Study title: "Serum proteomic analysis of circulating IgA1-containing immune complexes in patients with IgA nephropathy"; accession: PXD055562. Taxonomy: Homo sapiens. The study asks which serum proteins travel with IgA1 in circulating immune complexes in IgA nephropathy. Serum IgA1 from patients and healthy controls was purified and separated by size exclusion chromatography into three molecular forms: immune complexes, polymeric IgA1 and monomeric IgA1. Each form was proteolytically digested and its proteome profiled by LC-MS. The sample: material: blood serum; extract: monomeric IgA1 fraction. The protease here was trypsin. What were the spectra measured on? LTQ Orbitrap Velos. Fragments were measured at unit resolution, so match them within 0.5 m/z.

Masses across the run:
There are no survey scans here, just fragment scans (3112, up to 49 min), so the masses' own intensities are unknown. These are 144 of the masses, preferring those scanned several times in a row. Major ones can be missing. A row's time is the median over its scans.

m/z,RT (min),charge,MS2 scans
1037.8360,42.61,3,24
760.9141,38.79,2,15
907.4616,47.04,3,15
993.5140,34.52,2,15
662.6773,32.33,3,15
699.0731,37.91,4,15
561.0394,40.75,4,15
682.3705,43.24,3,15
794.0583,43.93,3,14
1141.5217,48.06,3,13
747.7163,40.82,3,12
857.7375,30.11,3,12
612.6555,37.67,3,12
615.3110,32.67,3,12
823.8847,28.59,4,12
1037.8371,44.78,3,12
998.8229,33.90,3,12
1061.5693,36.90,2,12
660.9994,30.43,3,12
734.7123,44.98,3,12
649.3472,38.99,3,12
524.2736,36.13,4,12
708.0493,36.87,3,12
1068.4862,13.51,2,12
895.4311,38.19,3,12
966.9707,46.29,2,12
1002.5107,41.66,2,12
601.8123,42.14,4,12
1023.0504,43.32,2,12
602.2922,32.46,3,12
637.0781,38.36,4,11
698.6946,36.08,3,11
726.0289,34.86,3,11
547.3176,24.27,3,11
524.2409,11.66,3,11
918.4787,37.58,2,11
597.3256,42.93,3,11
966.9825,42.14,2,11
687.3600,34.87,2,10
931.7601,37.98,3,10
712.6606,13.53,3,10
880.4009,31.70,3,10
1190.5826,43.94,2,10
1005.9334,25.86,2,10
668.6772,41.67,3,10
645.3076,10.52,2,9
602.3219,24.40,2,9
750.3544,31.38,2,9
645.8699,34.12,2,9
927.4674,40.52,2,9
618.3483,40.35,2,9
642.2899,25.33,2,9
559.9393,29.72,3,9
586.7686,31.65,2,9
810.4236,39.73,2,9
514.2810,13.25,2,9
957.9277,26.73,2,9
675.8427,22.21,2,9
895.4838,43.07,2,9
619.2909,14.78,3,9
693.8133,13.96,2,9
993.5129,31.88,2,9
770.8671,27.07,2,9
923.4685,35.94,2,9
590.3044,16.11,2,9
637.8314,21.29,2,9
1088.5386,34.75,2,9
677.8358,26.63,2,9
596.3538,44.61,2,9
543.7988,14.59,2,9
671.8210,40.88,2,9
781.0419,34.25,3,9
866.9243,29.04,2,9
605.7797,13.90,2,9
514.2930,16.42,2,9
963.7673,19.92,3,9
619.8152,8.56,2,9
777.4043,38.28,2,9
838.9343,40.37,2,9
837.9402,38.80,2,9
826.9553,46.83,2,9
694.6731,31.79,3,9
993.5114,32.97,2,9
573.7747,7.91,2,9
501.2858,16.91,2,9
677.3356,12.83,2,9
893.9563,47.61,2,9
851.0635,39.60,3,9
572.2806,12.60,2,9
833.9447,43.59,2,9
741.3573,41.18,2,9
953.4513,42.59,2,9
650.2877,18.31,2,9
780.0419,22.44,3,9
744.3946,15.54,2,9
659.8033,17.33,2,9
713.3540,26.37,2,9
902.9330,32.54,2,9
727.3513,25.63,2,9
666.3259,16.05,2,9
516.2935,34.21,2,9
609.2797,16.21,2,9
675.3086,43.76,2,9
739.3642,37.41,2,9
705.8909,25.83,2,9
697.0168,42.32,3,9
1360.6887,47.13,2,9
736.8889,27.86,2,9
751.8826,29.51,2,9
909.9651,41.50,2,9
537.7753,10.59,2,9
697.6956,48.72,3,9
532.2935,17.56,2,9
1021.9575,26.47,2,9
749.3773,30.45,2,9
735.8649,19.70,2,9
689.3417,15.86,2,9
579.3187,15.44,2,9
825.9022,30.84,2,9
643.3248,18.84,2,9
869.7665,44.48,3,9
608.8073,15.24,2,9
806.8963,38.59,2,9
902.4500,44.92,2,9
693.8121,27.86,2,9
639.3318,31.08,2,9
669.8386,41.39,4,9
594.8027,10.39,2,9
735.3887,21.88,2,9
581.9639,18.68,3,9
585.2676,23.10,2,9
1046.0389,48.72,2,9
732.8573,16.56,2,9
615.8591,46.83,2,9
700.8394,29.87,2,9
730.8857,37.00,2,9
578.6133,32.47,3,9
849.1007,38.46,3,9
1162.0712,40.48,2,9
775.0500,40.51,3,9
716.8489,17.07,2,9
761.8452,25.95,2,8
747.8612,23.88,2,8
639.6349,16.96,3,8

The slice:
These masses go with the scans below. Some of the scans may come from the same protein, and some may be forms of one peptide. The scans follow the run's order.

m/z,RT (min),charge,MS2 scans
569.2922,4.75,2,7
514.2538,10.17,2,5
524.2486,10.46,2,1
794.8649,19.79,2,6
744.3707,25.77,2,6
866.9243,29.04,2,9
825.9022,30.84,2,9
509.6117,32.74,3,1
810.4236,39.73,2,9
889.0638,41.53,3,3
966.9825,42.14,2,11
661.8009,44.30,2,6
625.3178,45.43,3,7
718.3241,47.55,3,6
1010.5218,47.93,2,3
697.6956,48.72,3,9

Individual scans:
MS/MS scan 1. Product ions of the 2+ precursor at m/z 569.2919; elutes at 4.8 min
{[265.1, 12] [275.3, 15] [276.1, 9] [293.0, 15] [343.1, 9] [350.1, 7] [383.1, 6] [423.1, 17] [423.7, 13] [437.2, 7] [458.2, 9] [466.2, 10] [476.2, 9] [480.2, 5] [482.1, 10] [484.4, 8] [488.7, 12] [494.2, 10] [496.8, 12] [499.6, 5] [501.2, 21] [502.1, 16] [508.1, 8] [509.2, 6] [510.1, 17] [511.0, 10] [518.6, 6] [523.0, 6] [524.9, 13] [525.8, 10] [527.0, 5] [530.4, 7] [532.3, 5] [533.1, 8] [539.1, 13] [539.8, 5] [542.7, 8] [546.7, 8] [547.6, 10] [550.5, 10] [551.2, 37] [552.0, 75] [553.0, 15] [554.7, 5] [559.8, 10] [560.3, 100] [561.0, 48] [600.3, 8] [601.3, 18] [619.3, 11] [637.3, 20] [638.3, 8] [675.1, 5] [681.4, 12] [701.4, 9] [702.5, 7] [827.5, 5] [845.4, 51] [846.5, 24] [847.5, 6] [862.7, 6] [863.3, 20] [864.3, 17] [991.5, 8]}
Candidate: YEGSTVPEKK
Posterior probability: 99%
Labelled peaks: 265.1 -> a_2; 275.3 -> y_2; 293.0 -> b_2; 350.1 -> b_3; 437.2 -> b_4; 501.2 -> y_4; 560.3 -> parent-H2O 2+; 600.3 -> y_5; 619.3 -> b_6-H2O; 637.3 -> b_6; 638.3 -> b_6 M+1; 701.4 -> y_6; 827.5 -> y_8-H2O; 845.4 -> y_8; 846.5 -> y_8 M+1; 863.3 -> b_8; 991.5 -> b_9

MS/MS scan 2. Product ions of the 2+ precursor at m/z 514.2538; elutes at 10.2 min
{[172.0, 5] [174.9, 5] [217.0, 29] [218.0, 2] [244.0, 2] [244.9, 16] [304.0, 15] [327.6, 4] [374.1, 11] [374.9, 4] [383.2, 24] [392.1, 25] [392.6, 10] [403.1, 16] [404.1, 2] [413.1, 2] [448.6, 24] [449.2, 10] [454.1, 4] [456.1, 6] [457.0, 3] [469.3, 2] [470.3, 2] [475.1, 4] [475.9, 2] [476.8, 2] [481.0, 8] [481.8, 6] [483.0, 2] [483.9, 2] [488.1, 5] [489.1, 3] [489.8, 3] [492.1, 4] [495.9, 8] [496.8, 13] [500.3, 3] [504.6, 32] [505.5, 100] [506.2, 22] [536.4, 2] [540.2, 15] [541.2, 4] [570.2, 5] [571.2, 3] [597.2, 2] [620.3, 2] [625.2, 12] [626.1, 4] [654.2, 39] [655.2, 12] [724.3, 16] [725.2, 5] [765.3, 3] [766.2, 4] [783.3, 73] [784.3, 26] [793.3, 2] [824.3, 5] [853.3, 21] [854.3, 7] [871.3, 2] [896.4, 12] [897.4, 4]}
Candidate: MLENHVER
Posterior probability: 99%
Labelled peaks: 174.9 -> y_1; 217.0 -> a_2; 244.9 -> b_2; 304.0 -> y_2; 327.6 -> y_5 2+; 374.1 -> b_3; 374.9 -> b_3 M+1; 383.2 -> y_6-H2O 2+; 392.1 -> y_6 2+; 403.1 -> y_3; 404.1 -> y_3 M+1; 448.6 -> y_7 2+; 488.1 -> b_4; 505.5 -> parent-H2O 2+; 506.2 -> parent-NH3 2+; 540.2 -> y_4; 541.2 -> y_4 M+1; 597.2 -> a_5; 625.2 -> b_5; 626.1 -> b_5 M+1; 654.2 -> y_5; 655.2 -> y_5 M+1; 724.3 -> b_6; 725.2 -> b_6 M+1; 765.3 -> y_6-H2O; 766.2 -> y_6-NH3; 783.3 -> y_6; 784.3 -> y_6 M+1; 853.3 -> b_7; 854.3 -> b_7 M+1; 896.4 -> y_7; 897.4 -> y_7 M+1

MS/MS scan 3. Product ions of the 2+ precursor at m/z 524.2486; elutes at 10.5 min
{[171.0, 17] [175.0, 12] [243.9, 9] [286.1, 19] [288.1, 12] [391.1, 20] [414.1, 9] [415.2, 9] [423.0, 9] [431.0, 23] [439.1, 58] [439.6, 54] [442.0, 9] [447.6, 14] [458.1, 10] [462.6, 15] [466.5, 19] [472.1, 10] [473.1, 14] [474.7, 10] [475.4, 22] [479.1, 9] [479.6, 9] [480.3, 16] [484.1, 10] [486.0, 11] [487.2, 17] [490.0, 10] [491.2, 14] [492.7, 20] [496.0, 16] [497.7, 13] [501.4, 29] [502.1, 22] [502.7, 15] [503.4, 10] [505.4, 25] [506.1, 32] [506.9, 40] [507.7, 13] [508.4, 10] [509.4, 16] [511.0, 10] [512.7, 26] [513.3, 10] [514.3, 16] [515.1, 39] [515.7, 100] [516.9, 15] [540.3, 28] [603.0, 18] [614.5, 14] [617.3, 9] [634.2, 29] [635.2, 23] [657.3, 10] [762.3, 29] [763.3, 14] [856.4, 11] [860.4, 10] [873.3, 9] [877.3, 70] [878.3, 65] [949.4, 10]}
Candidate: VADQDQCIR
Posterior probability: 99%
Labelled peaks: 171.0 -> b_2; 175.0 -> y_1; 286.1 -> b_3; 288.1 -> y_2; 391.1 -> y_3; 414.1 -> b_4; 439.1 -> y_7 2+; 474.7 -> y_8 2+; 515.1 -> parent-H2O 2+; 634.2 -> y_5; 762.3 -> y_6; 763.3 -> y_6 M+1; 873.3 -> b_8; 877.3 -> y_7

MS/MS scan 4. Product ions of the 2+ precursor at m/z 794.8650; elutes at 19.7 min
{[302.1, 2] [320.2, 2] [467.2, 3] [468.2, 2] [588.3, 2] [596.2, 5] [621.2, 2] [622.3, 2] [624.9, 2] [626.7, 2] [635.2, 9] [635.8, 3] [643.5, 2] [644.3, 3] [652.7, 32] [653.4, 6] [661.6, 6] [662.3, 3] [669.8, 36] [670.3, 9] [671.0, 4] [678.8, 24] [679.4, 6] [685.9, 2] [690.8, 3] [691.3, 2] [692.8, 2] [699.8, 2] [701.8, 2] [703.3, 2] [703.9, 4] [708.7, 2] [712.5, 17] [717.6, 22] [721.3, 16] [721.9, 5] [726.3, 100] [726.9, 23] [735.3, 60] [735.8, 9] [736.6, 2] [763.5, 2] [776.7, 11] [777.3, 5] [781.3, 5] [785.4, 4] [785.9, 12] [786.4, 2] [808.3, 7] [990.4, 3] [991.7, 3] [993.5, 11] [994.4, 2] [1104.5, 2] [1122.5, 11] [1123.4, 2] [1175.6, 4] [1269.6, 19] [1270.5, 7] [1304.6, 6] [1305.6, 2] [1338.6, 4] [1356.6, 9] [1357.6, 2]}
Candidate: ADVQAHGEGQEFSIT
Posterior probability: 99%
Labelled peaks: 320.2 -> y_3; 588.3 -> y_11 2+; 596.2 -> y_5; 622.3 -> b_6; 635.2 -> b_12 2+; 652.7 -> y_12 2+; 678.8 -> b_13 2+; 679.4 -> b_7; 701.8 -> y_13 2+; 726.3 -> b_14-H2O 2+; 735.3 -> b_14 2+; 781.3 -> y_7; 785.9 -> parent-H2O 2+; 808.3 -> b_8; 993.5 -> b_10; 994.4 -> b_10 M+1; 1122.5 -> b_11; 1123.4 -> b_11 M+1; 1175.6 -> y_11; 1269.6 -> b_12; 1270.5 -> b_12 M+1; 1338.6 -> b_13-H2O; 1356.6 -> b_13; 1357.6 -> b_13 M+1

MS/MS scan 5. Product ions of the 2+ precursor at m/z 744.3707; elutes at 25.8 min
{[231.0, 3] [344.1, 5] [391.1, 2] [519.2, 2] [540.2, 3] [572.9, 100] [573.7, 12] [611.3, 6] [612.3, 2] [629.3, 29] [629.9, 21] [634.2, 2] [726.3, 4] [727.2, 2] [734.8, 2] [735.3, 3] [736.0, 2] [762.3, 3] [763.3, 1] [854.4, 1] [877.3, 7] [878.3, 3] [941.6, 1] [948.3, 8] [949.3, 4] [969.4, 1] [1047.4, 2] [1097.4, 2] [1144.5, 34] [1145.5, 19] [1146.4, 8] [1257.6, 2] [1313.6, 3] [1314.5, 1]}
Relative to scan 3, this peptide measures about 440.24 Da heavier. The peaks in common include that scan's y_3, y_5, y_6 and y_7. Shifted by that mass: that scan's b_2 to 611.3 (b_6 here), b_3 to 726.3 (b_7 here), b_4 to 854.4 (b_8 here), b_8 to 1313.6 (b_12 here).
Candidate: VMLPVADQDQCIR
Posterior probability: 99%
Labelled peaks: 231.0 -> b_2; 344.1 -> b_3; 391.1 -> y_3; 519.2 -> y_4; 540.2 -> b_5; 572.9 -> y_10 2+; 611.3 -> b_6; 612.3 -> b_6 M+1; 629.3 -> y_11 2+; 634.2 -> y_5; 726.3 -> b_7; 727.2 -> b_7 M+1; 735.3 -> parent-H2O 2+; 762.3 -> y_6; 763.3 -> y_6 M+1; 854.4 -> b_8; 877.3 -> y_7; 878.3 -> y_7 M+1; 948.3 -> y_8; 949.3 -> y_8 M+1; 969.4 -> b_9; 1047.4 -> y_9; 1097.4 -> b_10; 1144.5 -> y_10; 1145.5 -> y_10 M+1; 1257.6 -> y_11; 1313.6 -> b_12; 1314.5 -> b_12 M+1

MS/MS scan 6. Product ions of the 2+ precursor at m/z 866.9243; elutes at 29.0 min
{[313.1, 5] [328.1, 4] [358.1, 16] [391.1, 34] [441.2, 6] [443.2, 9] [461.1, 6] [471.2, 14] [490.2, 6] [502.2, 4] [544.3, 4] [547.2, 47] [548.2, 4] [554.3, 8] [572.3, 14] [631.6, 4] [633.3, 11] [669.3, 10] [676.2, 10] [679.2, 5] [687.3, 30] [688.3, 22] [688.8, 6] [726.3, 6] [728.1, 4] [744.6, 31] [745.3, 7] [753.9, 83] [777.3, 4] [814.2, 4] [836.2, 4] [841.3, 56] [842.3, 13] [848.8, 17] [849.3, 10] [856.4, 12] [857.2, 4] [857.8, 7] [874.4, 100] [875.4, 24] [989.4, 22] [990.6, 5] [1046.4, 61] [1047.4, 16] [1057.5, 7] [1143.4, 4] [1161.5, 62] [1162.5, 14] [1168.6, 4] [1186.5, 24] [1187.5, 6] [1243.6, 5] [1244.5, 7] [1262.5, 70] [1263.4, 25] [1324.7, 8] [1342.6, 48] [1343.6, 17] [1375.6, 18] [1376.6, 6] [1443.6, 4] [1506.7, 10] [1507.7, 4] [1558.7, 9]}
Candidate: LIMLTDGDPTEGVTDR
Posterior probability: 99%
Labelled peaks: 358.1 -> b_3; 391.1 -> y_3; 443.2 -> a_4; 471.2 -> b_4; 490.2 -> y_4; 544.3 -> a_5; 547.2 -> y_5; 548.2 -> y_5 M+1; 554.3 -> b_5-H2O; 572.3 -> b_5; 669.3 -> b_6-H2O; 676.2 -> y_6; 679.2 -> y_13-H2O 2+; 687.3 -> b_6; 726.3 -> b_7-H2O; 753.9 -> y_14 2+; 777.3 -> y_7; 841.3 -> b_8-H2O; 842.3 -> b_8-H2O M+1; 856.4 -> y_8-H2O; 857.2 -> y_8-H2O M+1; 857.8 -> parent-H2O 2+; 874.4 -> y_8; 875.4 -> y_8 M+1; 989.4 -> y_9; 990.6 -> y_9 M+1; 1046.4 -> y_10; 1047.4 -> y_10 M+1; 1057.5 -> b_10; 1143.4 -> y_11-H2O; 1161.5 -> y_11; 1162.5 -> y_11 M+1; 1168.6 -> b_11-H2O; 1186.5 -> b_11; 1187.5 -> b_11 M+1; 1243.6 -> b_12; 1244.5 -> y_12-H2O; 1262.5 -> y_12; 1263.4 -> y_12 M+1; 1324.7 -> b_13-H2O; 1342.6 -> b_13; 1343.6 -> b_13 M+1; 1375.6 -> y_13; 1376.6 -> y_13 M+1; 1443.6 -> b_14; 1506.7 -> y_14; 1507.7 -> y_14 M+1; 1558.7 -> b_15

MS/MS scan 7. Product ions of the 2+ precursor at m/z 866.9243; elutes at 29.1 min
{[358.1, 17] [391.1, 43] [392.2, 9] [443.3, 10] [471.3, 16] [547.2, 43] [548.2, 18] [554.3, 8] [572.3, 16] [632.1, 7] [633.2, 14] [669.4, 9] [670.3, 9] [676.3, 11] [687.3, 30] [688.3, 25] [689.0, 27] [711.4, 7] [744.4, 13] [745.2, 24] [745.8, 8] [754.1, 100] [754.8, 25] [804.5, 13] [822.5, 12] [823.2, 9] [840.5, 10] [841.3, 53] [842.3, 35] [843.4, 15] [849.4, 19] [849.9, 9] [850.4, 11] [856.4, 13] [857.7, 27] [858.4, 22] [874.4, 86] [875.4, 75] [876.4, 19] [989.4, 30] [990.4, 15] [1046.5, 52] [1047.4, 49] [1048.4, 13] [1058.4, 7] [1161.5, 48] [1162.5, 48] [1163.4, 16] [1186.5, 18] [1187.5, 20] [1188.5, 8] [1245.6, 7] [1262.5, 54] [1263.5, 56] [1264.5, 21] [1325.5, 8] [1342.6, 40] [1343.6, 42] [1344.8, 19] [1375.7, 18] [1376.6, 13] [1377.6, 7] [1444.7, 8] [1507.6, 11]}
Same precursor as scan 6 and at about the same time. Recurring here: scan 6's y_6, y_8, y_9, y_10, y_11, y_12, y_13 and y_14 2+.
Candidate: LIMLTDGDPTEGVTDR
Posterior probability: 99%
Labelled peaks: 358.1 -> b_3; 391.1 -> y_3; 392.2 -> y_3 M+1; 443.3 -> a_4; 471.3 -> b_4; 547.2 -> y_5; 548.2 -> y_5 M+1; 554.3 -> b_5-H2O; 572.3 -> b_5; 632.1 -> y_12 2+; 669.4 -> b_6-H2O; 676.3 -> y_6; 687.3 -> b_6; 744.4 -> b_7; 754.1 -> y_14 2+; 841.3 -> b_8-H2O; 842.3 -> b_8-H2O M+1; 856.4 -> y_8-H2O; 857.7 -> parent-H2O 2+; 874.4 -> y_8; 989.4 -> y_9; 990.4 -> y_9 M+1; 1046.5 -> y_10; 1161.5 -> y_11; 1186.5 -> b_11; 1245.6 -> y_12-NH3; 1262.5 -> y_12; 1342.6 -> b_13; 1343.6 -> b_13 M+1; 1375.7 -> y_13; 1376.6 -> y_13 M+1

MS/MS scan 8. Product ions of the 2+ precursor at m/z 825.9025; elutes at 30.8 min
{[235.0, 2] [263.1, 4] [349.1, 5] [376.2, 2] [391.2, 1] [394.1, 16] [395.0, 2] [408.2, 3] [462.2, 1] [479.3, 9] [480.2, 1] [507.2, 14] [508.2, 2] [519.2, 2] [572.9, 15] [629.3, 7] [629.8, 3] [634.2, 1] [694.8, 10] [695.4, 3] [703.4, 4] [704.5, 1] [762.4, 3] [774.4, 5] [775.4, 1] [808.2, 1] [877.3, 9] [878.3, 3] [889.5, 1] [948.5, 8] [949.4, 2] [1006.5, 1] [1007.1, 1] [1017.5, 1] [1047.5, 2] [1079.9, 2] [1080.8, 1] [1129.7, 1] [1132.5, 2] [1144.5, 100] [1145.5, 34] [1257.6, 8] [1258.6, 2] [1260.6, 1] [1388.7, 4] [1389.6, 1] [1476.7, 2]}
Compared with scan 5, the neutral mass is about 163.06 Da heavier. Shared peaks include that scan's y_4, y_6, y_7, y_8, y_10, y_10 2+, y_11 and y_11 2+. Shifted by that mass: scan 5's b_2 to 394.1 (b_3 here), b_3 to 507.2 (b_4 here), b_5 to 703.4 (b_6 here), b_6 to 774.4 (b_7 here), b_7 to 889.5 (b_8 here).
Candidate: YVMLPVADQDQCIR
Posterior probability: 99%
Labelled peaks: 263.1 -> b_2; 376.2 -> b_3-H2O; 391.2 -> y_3; 394.1 -> b_3; 395.0 -> b_3 M+1; 479.3 -> a_4; 507.2 -> b_4; 508.2 -> b_4 M+1; 519.2 -> y_4; 572.9 -> y_10 2+; 629.3 -> y_11 2+; 694.8 -> y_12 2+; 703.4 -> b_6; 704.5 -> b_6 M+1; 762.4 -> y_6; 774.4 -> b_7; 775.4 -> b_7 M+1; 877.3 -> y_7; 878.3 -> y_7 M+1; 889.5 -> b_8; 948.5 -> y_8; 949.4 -> y_8 M+1; 1017.5 -> b_9; 1132.5 -> b_10; 1144.5 -> y_10; 1145.5 -> y_10 M+1; 1257.6 -> y_11; 1258.6 -> y_11 M+1; 1260.6 -> b_11; 1388.7 -> y_12; 1389.6 -> y_12 M+1; 1476.7 -> b_13

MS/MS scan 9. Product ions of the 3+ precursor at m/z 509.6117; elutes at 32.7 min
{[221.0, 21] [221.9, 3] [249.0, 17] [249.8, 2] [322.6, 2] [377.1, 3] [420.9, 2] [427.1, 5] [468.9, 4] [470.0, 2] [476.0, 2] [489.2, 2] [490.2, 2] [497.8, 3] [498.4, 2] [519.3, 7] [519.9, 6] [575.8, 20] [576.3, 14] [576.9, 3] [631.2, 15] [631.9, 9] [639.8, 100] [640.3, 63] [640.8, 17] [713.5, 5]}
Candidate: TFQLTYEEVLKR
Posterior probability: 99%
Labelled peaks: 221.0 -> a_2; 249.0 -> b_2; 377.1 -> b_3; 427.1 -> y_10 3+; 468.9 -> y_7 2+; 476.0 -> y_11 3+; 490.2 -> b_4; 497.8 -> b_8-H2O 2+; 519.3 -> y_8 2+; 575.8 -> y_9 2+; 631.2 -> y_10-H2O 2+ or y_10-NH3 2+; 639.8 -> y_10 2+; 713.5 -> y_11 2+

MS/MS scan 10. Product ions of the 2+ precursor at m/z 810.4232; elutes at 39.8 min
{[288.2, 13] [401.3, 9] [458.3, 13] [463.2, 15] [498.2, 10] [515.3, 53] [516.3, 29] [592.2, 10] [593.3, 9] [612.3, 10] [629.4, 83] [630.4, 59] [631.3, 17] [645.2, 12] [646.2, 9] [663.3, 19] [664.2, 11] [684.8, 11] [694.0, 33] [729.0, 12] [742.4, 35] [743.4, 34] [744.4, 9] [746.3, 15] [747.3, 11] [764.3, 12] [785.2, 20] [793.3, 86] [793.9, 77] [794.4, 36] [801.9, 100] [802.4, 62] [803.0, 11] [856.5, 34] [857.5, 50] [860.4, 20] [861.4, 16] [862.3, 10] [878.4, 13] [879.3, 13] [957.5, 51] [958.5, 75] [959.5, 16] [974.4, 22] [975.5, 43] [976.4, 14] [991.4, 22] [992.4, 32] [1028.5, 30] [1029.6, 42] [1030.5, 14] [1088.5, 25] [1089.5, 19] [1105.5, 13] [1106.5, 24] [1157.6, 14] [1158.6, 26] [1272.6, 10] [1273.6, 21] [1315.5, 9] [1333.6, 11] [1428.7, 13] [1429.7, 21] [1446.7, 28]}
Candidate: FSLDEATNLNGGLLR
Posterior probability: 99%
Labelled peaks: 288.2 -> y_2; 401.3 -> y_3; 458.3 -> y_4; 463.2 -> b_4; 498.2 -> y_5-NH3; 515.3 -> y_5; 592.2 -> b_5; 612.3 -> y_6-NH3; 629.4 -> y_6; 645.2 -> b_6-H2O; 663.3 -> b_6; 742.4 -> y_7; 746.3 -> b_7-H2O; 764.3 -> b_7; 801.9 -> parent-H2O 2+; 802.4 -> parent-NH3 2+; 856.5 -> y_8; 860.4 -> b_8-H2O; 878.4 -> b_8; 957.5 -> y_9; 974.4 -> b_9-NH3; 991.4 -> b_9; 1028.5 -> y_10; 1088.5 -> b_10-NH3; 1089.5 -> b_10-NH3 M+1; 1105.5 -> b_10; 1157.6 -> y_11; 1272.6 -> y_12; 1315.5 -> b_13-NH3; 1428.7 -> b_14-NH3

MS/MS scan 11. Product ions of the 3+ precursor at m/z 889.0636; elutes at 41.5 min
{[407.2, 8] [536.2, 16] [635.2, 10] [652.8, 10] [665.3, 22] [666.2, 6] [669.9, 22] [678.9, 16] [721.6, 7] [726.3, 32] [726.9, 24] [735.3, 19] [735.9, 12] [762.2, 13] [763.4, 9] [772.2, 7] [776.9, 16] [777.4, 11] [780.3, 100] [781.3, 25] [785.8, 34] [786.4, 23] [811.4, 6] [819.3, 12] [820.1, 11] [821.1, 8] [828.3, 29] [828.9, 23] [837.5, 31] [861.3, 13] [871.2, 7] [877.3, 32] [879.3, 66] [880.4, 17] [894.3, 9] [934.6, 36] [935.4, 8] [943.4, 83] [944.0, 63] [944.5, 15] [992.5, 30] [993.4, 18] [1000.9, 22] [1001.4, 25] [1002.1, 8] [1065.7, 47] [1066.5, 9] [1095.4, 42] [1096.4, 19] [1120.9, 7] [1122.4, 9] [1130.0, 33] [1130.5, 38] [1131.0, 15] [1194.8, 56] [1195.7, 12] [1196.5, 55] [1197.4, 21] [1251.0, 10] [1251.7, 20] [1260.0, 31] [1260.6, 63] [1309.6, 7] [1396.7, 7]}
Relative to scan 4, the neutral mass is about 1076.45 Da heavier. Shared peaks include scan 4's b_11, b_12 2+, b_13 2+ and b_14 2+. Moved by the same mass: that scan's y_3 to 1396.7 (y_12 here).
Candidate: ADVQAHGEGQEFSITCLVDEEEMK
Posterior probability: 99%
Labelled peaks: 407.2 -> y_3; 536.2 -> y_4; 635.2 -> b_12 2+; 665.3 -> y_5; 666.2 -> y_5 M+1; 669.9 -> b_13-H2O 2+; 678.9 -> b_13 2+; 726.3 -> b_14-H2O 2+; 735.3 -> b_14 2+; 762.2 -> y_6-H2O; 772.2 -> y_13 2+; 776.9 -> b_15-H2O 2+; 780.3 -> y_6; 781.3 -> y_6 M+1; 785.8 -> b_15 2+; 837.5 -> b_16 2+; 861.3 -> y_7-H2O; 879.3 -> y_7; 880.4 -> y_7 M+1; 894.3 -> b_17 2+; 934.6 -> b_18-H2O 2+; 943.4 -> b_18 2+; 992.5 -> y_8; 1001.4 -> b_19 2+; 1065.7 -> b_20 2+; 1095.4 -> y_9; 1096.4 -> y_9 M+1; 1120.9 -> b_21-H2O 2+; 1122.4 -> b_11; 1130.5 -> b_21 2+; 1194.8 -> b_22 2+; 1196.5 -> y_10; 1197.4 -> y_10 M+1; 1251.0 -> b_23-H2O 2+; 1260.0 -> b_23 2+; 1309.6 -> y_11; 1396.7 -> y_12

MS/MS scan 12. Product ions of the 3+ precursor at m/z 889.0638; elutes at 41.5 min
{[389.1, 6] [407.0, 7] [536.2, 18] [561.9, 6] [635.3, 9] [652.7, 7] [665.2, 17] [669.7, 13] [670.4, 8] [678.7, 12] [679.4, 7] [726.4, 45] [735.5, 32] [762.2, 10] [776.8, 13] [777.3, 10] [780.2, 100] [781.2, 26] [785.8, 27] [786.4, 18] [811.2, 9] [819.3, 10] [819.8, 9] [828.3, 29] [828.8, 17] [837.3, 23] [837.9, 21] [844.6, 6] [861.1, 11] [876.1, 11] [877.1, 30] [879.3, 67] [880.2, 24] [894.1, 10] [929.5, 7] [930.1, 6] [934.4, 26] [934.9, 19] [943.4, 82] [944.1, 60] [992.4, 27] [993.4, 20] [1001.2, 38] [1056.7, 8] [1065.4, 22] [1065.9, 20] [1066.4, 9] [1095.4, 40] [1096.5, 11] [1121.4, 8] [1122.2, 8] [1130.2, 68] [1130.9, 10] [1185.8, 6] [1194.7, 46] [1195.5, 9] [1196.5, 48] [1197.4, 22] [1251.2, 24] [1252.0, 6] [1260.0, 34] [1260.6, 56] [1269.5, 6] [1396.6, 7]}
Same precursor as scan 11 and at about the same time. Shared peaks include that scan's y_4, y_5, y_6, y_7, y_8, y_9, y_10 and y_12.
Candidate: ADVQAHGEGQEFSITCLVDEEEMK
Posterior probability: 99%
Labelled peaks: 389.1 -> y_3-H2O; 407.0 -> y_3; 536.2 -> y_4; 561.9 -> b_11 2+; 635.3 -> b_12 2+; 665.2 -> y_5; 678.7 -> b_13 2+; 679.4 -> b_7; 726.4 -> b_14-H2O 2+; 735.5 -> b_14 2+; 762.2 -> y_6-H2O; 776.8 -> b_15-H2O 2+; 780.2 -> y_6; 781.2 -> y_6 M+1; 785.8 -> b_15 2+; 879.3 -> y_7; 880.2 -> y_7 M+1; 894.1 -> b_17 2+; 929.5 -> y_16 2+; 934.4 -> b_18-H2O 2+; 943.4 -> b_18 2+; 992.4 -> y_8; 1001.2 -> b_19 2+; 1056.7 -> b_20-H2O 2+; 1065.4 -> b_20 2+; 1095.4 -> y_9; 1096.5 -> y_9 M+1; 1130.2 -> b_21 2+; 1194.7 -> b_22 2+; 1196.5 -> y_10; 1197.4 -> y_10 M+1; 1251.2 -> b_23-H2O 2+; 1260.0 -> b_23 2+; 1269.5 -> b_12; 1396.6 -> y_12

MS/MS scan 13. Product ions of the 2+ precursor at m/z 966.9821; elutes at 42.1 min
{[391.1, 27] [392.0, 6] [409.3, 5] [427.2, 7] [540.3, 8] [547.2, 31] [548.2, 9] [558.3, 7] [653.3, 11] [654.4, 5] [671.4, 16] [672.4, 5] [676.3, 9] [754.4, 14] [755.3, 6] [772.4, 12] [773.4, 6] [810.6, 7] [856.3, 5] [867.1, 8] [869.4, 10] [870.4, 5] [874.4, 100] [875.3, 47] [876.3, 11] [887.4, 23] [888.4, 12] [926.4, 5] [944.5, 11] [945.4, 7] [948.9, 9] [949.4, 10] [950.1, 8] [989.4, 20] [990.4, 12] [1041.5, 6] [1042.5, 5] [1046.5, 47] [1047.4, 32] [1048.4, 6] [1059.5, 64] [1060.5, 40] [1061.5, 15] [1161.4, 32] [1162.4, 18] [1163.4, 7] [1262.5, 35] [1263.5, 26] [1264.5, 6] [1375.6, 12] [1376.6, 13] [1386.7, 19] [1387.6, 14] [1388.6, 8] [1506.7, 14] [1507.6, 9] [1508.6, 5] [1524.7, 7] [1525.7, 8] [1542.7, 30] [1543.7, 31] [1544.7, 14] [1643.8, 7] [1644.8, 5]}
Compared with scan 6, the neutral mass is about 200.12 Da heavier. Recurring here: that scan's y_6, y_8, y_9, y_10, y_11, y_12, y_13 and y_14. Shifted by that mass: scan 6's b_3 to 558.3 (b_5 here), b_4 to 671.4 (b_6 here), b_5 to 772.4 (b_7 here), b_6 to 887.4 (b_8 here), b_11 to 1386.7 (b_13 here).
Candidate: SILIMLTDGDPTEGVTDR
Posterior probability: 99%
Labelled peaks: 391.1 -> y_3; 392.0 -> y_3 M+1; 409.3 -> b_4-H2O; 427.2 -> b_4; 540.3 -> b_5-H2O; 547.2 -> y_5; 548.2 -> y_5 M+1; 558.3 -> b_5; 653.3 -> b_6-H2O; 671.4 -> b_6; 672.4 -> b_6 M+1; 676.3 -> y_6; 754.4 -> b_7-H2O; 755.3 -> b_7-H2O M+1; 772.4 -> b_7; 773.4 -> b_7 M+1; 810.6 -> y_15 2+; 856.3 -> y_8-H2O; 867.1 -> y_16 2+; 869.4 -> b_8-H2O; 874.4 -> y_8; 875.3 -> y_8 M+1; 887.4 -> b_8; 888.4 -> b_8 M+1; 926.4 -> b_9-H2O; 944.5 -> b_9; 945.4 -> b_9 M+1; 989.4 -> y_9; 990.4 -> y_9 M+1; 1041.5 -> b_10-H2O; 1046.5 -> y_10; 1047.4 -> y_10 M+1; 1059.5 -> b_10; 1060.5 -> b_10 M+1; 1161.4 -> y_11; 1162.4 -> y_11 M+1; 1262.5 -> y_12; 1263.5 -> y_12 M+1; 1375.6 -> y_13; 1386.7 -> b_13; 1387.6 -> b_13 M+1; 1506.7 -> y_14; 1507.6 -> y_14 M+1; 1524.7 -> b_15-H2O; 1525.7 -> b_15-NH3; 1542.7 -> b_15; 1543.7 -> b_15 M+1; 1643.8 -> b_16; 1644.8 -> b_16 M+1

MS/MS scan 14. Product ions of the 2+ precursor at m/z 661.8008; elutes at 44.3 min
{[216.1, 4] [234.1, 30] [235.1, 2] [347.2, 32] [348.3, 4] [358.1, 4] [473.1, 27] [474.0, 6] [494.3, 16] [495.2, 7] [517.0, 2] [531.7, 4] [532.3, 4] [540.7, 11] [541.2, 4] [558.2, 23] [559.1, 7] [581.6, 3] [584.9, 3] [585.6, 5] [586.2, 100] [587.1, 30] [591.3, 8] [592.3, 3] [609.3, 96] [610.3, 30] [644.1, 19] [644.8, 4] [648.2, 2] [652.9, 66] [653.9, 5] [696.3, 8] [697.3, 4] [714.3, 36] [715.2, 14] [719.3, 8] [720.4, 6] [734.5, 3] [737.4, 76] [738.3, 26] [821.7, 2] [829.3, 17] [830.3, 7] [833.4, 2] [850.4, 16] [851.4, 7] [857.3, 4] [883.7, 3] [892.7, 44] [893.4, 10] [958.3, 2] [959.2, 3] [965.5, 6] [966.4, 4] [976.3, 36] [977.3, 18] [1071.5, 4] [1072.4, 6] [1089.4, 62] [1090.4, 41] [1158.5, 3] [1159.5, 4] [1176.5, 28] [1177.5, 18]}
Candidate: AREDIDM(+15.99)QLSE
Posterior probability: 30%
Labelled peaks: 652.9 -> parent-H2O 2+; 829.3 -> b_7-H2O; 833.4 -> y_7-H2O; 958.3 -> b_8-NH3; 1071.5 -> b_9-NH3; 1158.5 -> b_10-NH3

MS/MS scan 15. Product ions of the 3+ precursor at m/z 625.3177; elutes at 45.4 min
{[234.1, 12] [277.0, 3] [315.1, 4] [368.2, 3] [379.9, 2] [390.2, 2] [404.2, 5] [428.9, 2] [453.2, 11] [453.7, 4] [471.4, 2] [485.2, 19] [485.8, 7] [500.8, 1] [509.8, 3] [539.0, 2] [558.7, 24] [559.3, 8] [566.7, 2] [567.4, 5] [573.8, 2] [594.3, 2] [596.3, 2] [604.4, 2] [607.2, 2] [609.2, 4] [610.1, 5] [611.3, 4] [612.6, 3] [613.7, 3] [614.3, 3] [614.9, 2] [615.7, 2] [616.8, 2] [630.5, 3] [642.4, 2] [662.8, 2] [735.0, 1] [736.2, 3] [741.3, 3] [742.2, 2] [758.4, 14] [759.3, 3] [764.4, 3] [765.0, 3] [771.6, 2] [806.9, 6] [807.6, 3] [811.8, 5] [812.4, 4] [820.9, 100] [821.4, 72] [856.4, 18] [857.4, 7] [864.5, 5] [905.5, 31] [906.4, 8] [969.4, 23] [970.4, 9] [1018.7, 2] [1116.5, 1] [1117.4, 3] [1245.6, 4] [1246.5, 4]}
Candidate: HFEIDVDIFEPQGISK
Posterior probability: 99%
Labelled peaks: 234.1 -> y_2; 315.1 -> y_6 2+; 404.2 -> y_4; 453.2 -> y_8 2+; 485.2 -> b_8 2+; 509.8 -> y_9 2+; 567.4 -> y_10 2+; 741.3 -> b_6; 742.2 -> b_6 M+1; 758.4 -> y_7; 759.3 -> y_7 M+1; 764.4 -> b_13 2+; 811.8 -> b_14-H2O 2+; 820.9 -> b_14 2+; 856.4 -> b_7; 857.4 -> b_7 M+1; 864.5 -> b_15 2+; 905.5 -> y_8; 906.4 -> y_8 M+1; 969.4 -> b_8; 970.4 -> b_8 M+1; 1116.5 -> b_9; 1245.6 -> b_10; 1246.5 -> b_10 M+1

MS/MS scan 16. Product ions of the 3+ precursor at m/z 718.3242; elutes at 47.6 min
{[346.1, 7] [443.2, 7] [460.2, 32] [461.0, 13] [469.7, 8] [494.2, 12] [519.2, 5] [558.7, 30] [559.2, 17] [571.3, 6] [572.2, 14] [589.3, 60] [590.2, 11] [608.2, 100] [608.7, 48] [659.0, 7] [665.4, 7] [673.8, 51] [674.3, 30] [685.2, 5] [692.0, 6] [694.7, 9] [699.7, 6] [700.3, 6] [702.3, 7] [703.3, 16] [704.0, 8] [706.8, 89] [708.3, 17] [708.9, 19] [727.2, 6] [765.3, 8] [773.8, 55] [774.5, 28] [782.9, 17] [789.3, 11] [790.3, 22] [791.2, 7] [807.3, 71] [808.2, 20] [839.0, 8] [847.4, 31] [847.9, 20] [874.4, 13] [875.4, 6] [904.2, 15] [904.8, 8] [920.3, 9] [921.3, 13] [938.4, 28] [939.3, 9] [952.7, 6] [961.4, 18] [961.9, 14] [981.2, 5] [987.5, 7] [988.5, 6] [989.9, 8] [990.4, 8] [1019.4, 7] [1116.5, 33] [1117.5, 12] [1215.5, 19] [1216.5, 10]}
Candidate: HNVDFNFLEVMSMENNGR
Posterior probability: 99%
Labelled peaks: 346.1 -> y_3; 443.2 -> y_4-NH3; 460.2 -> y_4; 461.0 -> y_4 M+1; 469.7 -> y_8 2+; 494.2 -> b_8 2+; 519.2 -> y_9 2+; 558.7 -> b_9 2+; 571.3 -> y_5-H2O; 572.2 -> y_5-NH3; 589.3 -> y_5; 590.2 -> y_5 M+1; 608.2 -> b_10 2+; 673.8 -> b_11 2+; 702.3 -> y_6-H2O; 703.3 -> y_6-NH3; 708.3 -> b_12-H2O 2+; 727.2 -> b_6; 773.8 -> b_13-H2O 2+; 782.9 -> b_13 2+; 789.3 -> y_7-H2O; 790.3 -> y_7-NH3; 791.2 -> y_7-NH3 M+1; 807.3 -> y_7; 808.2 -> y_7 M+1; 847.4 -> b_14 2+; 874.4 -> b_7; 875.4 -> b_7 M+1; 904.2 -> b_15 2+; 920.3 -> y_8-H2O; 921.3 -> y_8-NH3; 938.4 -> y_8; 939.3 -> y_8 M+1; 961.4 -> b_16 2+; 987.5 -> b_8; 988.5 -> b_8 M+1; 989.9 -> b_17 2+; 1019.4 -> y_9-H2O; 1116.5 -> b_9; 1117.5 -> b_9 M+1; 1215.5 -> b_10; 1216.5 -> b_10 M+1

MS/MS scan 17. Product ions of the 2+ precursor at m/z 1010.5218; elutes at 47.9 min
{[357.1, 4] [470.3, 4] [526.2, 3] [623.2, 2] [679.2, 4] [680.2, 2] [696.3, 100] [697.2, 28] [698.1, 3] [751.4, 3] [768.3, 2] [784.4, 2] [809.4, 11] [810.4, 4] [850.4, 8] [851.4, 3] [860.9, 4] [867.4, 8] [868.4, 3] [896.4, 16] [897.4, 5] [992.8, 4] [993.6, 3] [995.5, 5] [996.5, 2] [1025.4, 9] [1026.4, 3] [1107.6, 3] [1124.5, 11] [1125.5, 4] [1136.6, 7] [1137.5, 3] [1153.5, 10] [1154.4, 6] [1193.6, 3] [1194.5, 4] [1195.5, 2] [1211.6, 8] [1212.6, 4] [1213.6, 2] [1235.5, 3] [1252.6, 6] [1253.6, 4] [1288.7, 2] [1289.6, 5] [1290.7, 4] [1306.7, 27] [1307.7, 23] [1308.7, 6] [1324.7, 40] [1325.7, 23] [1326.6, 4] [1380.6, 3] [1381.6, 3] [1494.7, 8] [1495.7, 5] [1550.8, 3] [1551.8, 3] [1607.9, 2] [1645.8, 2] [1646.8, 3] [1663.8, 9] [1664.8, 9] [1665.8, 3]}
Candidate: GIEILNQVQESLPELSNH
Posterior probability: 99%
Labelled peaks: 357.1 -> y_3; 470.3 -> y_4; 526.2 -> b_5; 623.2 -> b_6-NH3; 679.2 -> y_6-NH3; 680.2 -> y_6-NH3 M+1; 696.3 -> y_6; 697.2 -> y_6 M+1; 751.4 -> b_7-NH3; 768.3 -> b_7; 809.4 -> y_7; 810.4 -> y_7 M+1; 850.4 -> b_8-NH3; 851.4 -> b_8-NH3 M+1; 860.9 -> y_15 2+; 867.4 -> b_8; 868.4 -> b_8 M+1; 896.4 -> y_8; 897.4 -> y_8 M+1; 995.5 -> b_9; 996.5 -> b_9 M+1; 1025.4 -> y_9; 1026.4 -> y_9 M+1; 1107.6 -> b_10-NH3; 1124.5 -> b_10; 1125.5 -> b_10 M+1; 1153.5 -> y_10; 1154.4 -> y_10 M+1; 1193.6 -> b_11-H2O; 1194.5 -> b_11-NH3; 1195.5 -> b_11-NH3 M+1; 1211.6 -> b_11; 1212.6 -> b_11 M+1; 1235.5 -> y_11-NH3; 1252.6 -> y_11; 1253.6 -> y_11 M+1; 1306.7 -> b_12-H2O; 1307.7 -> b_12-H2O M+1; 1324.7 -> b_12; 1325.7 -> b_12 M+1; 1380.6 -> y_12; 1381.6 -> y_12 M+1; 1494.7 -> y_13; 1495.7 -> y_13 M+1; 1550.8 -> b_14; 1551.8 -> b_14 M+1; 1607.9 -> y_14; 1645.8 -> b_15-H2O; 1646.8 -> b_15-NH3; 1663.8 -> b_15; 1664.8 -> b_15 M+1

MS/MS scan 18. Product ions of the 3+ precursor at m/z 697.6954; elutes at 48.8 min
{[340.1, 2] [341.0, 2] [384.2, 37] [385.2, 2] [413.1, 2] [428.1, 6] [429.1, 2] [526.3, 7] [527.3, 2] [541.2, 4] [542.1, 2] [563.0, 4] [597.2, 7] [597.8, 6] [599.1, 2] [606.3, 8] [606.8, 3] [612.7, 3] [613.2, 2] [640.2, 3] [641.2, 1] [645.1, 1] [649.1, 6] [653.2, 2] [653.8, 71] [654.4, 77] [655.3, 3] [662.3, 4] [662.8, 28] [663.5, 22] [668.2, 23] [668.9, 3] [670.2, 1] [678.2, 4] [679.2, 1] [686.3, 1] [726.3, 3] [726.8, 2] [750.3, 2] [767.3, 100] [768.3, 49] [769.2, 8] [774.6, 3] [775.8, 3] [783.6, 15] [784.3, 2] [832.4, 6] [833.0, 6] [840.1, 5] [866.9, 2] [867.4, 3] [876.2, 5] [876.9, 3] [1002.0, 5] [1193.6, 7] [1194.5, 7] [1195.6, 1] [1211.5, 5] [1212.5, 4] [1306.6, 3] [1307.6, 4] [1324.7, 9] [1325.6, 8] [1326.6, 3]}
Against scan 17, the neutral mass is about 71.04 Da heavier. Shared peaks include that scan's b_5, b_8, b_11 and b_12. Shifted by that mass: that scan's y_3 to 428.1 (y_4 here), y_4 to 541.2 (y_5 here), y_6 to 767.3 (y_7 here).
Candidate: GIEILNQVQESLPELSNHA
Posterior probability: 99%
Labelled peaks: 341.0 -> y_3; 384.2 -> y_7 2+; 428.1 -> y_4; 429.1 -> y_4 M+1; 526.3 -> b_5; 527.3 -> b_5 M+1; 541.2 -> y_5; 542.1 -> y_5 M+1; 606.3 -> b_11 2+; 612.7 -> y_11 2+; 640.2 -> b_6; 641.2 -> b_6 M+1; 662.3 -> y_12 2+; 670.2 -> y_6; 726.3 -> y_13 2+; 767.3 -> y_7; 775.8 -> b_14 2+; 783.6 -> y_14 2+; 832.4 -> b_15 2+; 867.4 -> b_8; 1193.6 -> b_11-H2O; 1211.5 -> b_11; 1212.5 -> b_11 M+1; 1307.6 -> b_12-NH3; 1324.7 -> b_12; 1325.6 -> b_12 M+1

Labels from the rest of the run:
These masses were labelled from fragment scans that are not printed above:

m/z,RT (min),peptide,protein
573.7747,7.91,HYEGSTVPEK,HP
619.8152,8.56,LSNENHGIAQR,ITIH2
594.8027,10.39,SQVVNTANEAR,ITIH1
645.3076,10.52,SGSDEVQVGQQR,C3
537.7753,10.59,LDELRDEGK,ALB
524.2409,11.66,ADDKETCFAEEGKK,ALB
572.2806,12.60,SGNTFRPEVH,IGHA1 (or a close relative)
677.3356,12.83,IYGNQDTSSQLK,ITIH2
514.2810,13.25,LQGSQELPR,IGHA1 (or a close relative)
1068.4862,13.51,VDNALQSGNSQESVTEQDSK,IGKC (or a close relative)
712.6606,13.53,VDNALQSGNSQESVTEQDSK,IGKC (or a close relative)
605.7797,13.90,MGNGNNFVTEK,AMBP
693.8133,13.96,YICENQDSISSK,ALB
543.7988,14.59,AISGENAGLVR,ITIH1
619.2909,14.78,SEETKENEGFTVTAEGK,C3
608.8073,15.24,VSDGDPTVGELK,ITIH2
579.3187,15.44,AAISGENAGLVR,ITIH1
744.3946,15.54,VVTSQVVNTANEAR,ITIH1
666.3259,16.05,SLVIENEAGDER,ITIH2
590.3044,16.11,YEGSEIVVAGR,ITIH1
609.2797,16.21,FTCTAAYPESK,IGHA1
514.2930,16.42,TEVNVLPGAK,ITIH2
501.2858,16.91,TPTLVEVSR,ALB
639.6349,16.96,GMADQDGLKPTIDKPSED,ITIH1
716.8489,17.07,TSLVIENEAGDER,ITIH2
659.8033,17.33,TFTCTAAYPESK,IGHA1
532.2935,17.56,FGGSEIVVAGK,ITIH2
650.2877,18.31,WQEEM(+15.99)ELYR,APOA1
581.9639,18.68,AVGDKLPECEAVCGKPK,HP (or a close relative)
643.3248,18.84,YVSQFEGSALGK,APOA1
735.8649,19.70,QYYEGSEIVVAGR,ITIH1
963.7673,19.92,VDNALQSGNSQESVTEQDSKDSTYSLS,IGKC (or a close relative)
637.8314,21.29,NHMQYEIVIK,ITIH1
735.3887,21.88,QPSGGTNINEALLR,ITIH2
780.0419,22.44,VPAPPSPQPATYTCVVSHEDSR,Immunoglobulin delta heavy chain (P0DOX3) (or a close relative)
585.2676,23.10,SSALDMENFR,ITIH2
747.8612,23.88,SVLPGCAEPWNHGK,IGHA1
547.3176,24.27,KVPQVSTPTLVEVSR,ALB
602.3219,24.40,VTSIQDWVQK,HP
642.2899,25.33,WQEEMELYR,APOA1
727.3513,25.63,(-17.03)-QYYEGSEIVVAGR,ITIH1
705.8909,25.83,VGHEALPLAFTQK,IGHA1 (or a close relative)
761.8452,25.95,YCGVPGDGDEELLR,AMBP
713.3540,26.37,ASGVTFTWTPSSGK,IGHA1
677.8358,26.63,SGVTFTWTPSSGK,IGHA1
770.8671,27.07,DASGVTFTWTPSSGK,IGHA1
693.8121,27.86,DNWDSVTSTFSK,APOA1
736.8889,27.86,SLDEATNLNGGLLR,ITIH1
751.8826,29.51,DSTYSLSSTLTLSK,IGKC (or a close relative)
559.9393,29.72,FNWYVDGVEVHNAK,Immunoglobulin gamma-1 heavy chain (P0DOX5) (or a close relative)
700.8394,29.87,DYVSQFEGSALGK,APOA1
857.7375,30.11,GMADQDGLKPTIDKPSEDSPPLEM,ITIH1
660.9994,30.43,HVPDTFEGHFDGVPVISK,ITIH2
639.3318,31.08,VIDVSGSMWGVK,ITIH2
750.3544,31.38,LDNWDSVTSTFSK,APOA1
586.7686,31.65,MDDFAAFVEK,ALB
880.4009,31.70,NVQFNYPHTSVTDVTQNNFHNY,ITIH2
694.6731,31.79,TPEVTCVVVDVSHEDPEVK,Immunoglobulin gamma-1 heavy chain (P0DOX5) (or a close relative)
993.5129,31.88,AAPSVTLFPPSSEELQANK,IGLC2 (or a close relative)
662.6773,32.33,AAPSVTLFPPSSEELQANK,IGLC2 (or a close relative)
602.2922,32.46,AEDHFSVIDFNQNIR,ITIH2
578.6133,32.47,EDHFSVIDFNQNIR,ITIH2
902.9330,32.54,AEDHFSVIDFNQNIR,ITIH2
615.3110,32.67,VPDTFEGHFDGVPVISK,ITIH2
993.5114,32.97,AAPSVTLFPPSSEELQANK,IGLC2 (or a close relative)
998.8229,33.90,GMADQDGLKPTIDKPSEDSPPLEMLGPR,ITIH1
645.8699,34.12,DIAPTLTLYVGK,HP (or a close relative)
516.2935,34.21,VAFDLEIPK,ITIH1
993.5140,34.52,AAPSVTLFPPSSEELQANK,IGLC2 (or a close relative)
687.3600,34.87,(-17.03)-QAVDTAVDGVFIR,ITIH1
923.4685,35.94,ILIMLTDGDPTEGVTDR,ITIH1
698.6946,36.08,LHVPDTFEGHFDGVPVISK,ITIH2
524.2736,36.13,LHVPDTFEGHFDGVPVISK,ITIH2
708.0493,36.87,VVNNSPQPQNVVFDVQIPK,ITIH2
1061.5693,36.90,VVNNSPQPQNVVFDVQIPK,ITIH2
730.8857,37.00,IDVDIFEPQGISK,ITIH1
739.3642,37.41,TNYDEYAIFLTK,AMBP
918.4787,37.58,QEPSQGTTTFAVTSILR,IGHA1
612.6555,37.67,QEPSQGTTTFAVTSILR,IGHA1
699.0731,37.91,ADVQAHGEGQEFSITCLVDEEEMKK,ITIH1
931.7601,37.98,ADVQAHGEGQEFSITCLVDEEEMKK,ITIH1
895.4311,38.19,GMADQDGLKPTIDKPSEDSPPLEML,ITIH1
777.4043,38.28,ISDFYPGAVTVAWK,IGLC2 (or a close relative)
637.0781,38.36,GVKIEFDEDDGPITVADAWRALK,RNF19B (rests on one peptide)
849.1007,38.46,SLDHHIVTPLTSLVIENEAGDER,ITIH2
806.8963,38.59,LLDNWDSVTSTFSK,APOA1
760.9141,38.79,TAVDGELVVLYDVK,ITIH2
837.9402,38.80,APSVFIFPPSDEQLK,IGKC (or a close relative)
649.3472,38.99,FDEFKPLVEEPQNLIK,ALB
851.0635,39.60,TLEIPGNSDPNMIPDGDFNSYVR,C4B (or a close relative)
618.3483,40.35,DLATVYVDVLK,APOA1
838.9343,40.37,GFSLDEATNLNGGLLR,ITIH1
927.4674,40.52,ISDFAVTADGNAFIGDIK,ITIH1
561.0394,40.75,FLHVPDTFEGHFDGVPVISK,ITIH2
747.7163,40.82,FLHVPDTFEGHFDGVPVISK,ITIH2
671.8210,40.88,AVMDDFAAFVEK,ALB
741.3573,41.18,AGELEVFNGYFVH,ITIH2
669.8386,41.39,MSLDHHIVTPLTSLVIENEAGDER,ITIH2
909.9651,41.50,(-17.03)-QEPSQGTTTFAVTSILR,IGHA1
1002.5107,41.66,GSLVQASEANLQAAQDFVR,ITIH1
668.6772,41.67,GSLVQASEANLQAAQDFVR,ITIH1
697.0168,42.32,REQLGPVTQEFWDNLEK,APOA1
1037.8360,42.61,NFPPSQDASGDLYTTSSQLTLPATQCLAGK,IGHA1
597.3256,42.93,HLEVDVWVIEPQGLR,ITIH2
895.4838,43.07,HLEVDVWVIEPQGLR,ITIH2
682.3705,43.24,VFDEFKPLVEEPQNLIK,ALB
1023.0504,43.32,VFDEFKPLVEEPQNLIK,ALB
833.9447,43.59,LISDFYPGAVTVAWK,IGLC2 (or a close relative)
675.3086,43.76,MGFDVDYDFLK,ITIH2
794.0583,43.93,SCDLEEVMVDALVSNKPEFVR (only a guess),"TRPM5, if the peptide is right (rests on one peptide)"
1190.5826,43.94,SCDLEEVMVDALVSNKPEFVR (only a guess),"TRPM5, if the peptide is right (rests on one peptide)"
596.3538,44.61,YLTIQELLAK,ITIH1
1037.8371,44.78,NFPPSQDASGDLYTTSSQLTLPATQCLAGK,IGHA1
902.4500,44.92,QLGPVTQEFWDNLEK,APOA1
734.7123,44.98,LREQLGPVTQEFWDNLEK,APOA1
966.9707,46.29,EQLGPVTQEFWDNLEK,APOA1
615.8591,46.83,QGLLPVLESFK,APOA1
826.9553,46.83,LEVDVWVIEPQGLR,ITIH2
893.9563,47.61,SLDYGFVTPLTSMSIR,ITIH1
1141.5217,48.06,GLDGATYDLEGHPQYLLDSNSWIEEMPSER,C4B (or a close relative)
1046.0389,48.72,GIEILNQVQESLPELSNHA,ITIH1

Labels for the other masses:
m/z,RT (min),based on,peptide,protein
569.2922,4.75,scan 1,YEGSTVPEKK,HP
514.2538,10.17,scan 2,MLENHVER,ITIH1
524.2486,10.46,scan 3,VADQDQCIR,HP
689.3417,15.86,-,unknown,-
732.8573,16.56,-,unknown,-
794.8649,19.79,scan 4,ADVQAHGEGQEFSIT,ITIH1
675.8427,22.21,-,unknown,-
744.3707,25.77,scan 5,VMLPVADQDQCIR,HP
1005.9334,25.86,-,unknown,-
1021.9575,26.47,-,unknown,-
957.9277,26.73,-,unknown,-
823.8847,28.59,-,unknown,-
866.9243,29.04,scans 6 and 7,LIMLTDGDPTEGVTDR,ITIH1
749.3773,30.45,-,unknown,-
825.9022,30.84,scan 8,YVMLPVADQDQCIR,HP
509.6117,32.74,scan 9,TFQLTYEEVLKR,ITIH1
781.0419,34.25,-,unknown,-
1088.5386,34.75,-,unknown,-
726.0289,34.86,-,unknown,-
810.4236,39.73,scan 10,FSLDEATNLNGGLLR,ITIH1
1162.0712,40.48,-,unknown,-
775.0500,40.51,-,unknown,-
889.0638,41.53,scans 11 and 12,ADVQAHGEGQEFSITCLVDEEEMK,ITIH1
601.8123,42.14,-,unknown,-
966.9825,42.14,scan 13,SILIMLTDGDPTEGVTDR,ITIH1
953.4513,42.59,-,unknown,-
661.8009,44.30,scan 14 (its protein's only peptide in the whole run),AREDIDM(+15.99)QLSE (only a guess),"FAM186A, if the peptide is right (rests on one peptide)"
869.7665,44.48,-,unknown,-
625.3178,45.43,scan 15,HFEIDVDIFEPQGISK,ITIH1
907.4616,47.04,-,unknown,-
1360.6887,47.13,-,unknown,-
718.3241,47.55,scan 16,HNVDFNFLEVMSMENNGR,ITIH1
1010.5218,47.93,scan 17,GIEILNQVQESLPELSNH,ITIH1
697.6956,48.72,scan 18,GIEILNQVQESLPELSNHA,ITIH1

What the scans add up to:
- Scans 1, 3, 5 and 8: 4 peptides of Haptoglobin (HP, P00738). These scans cover residues 298-311 and 313-322 of its 406 residues.
- Scans 2, 4, 6, 7, 9, 10, 11, 12, 13, 15, 16, 17 and 18: 11 peptides of Inter-alpha-trypsin inhibitor heavy chain H1 (ITIH1, P19827). These scans cover residues 159-170, 189-204, 362-413, 437-454, 525-548 and 557-564 of its 911 residues.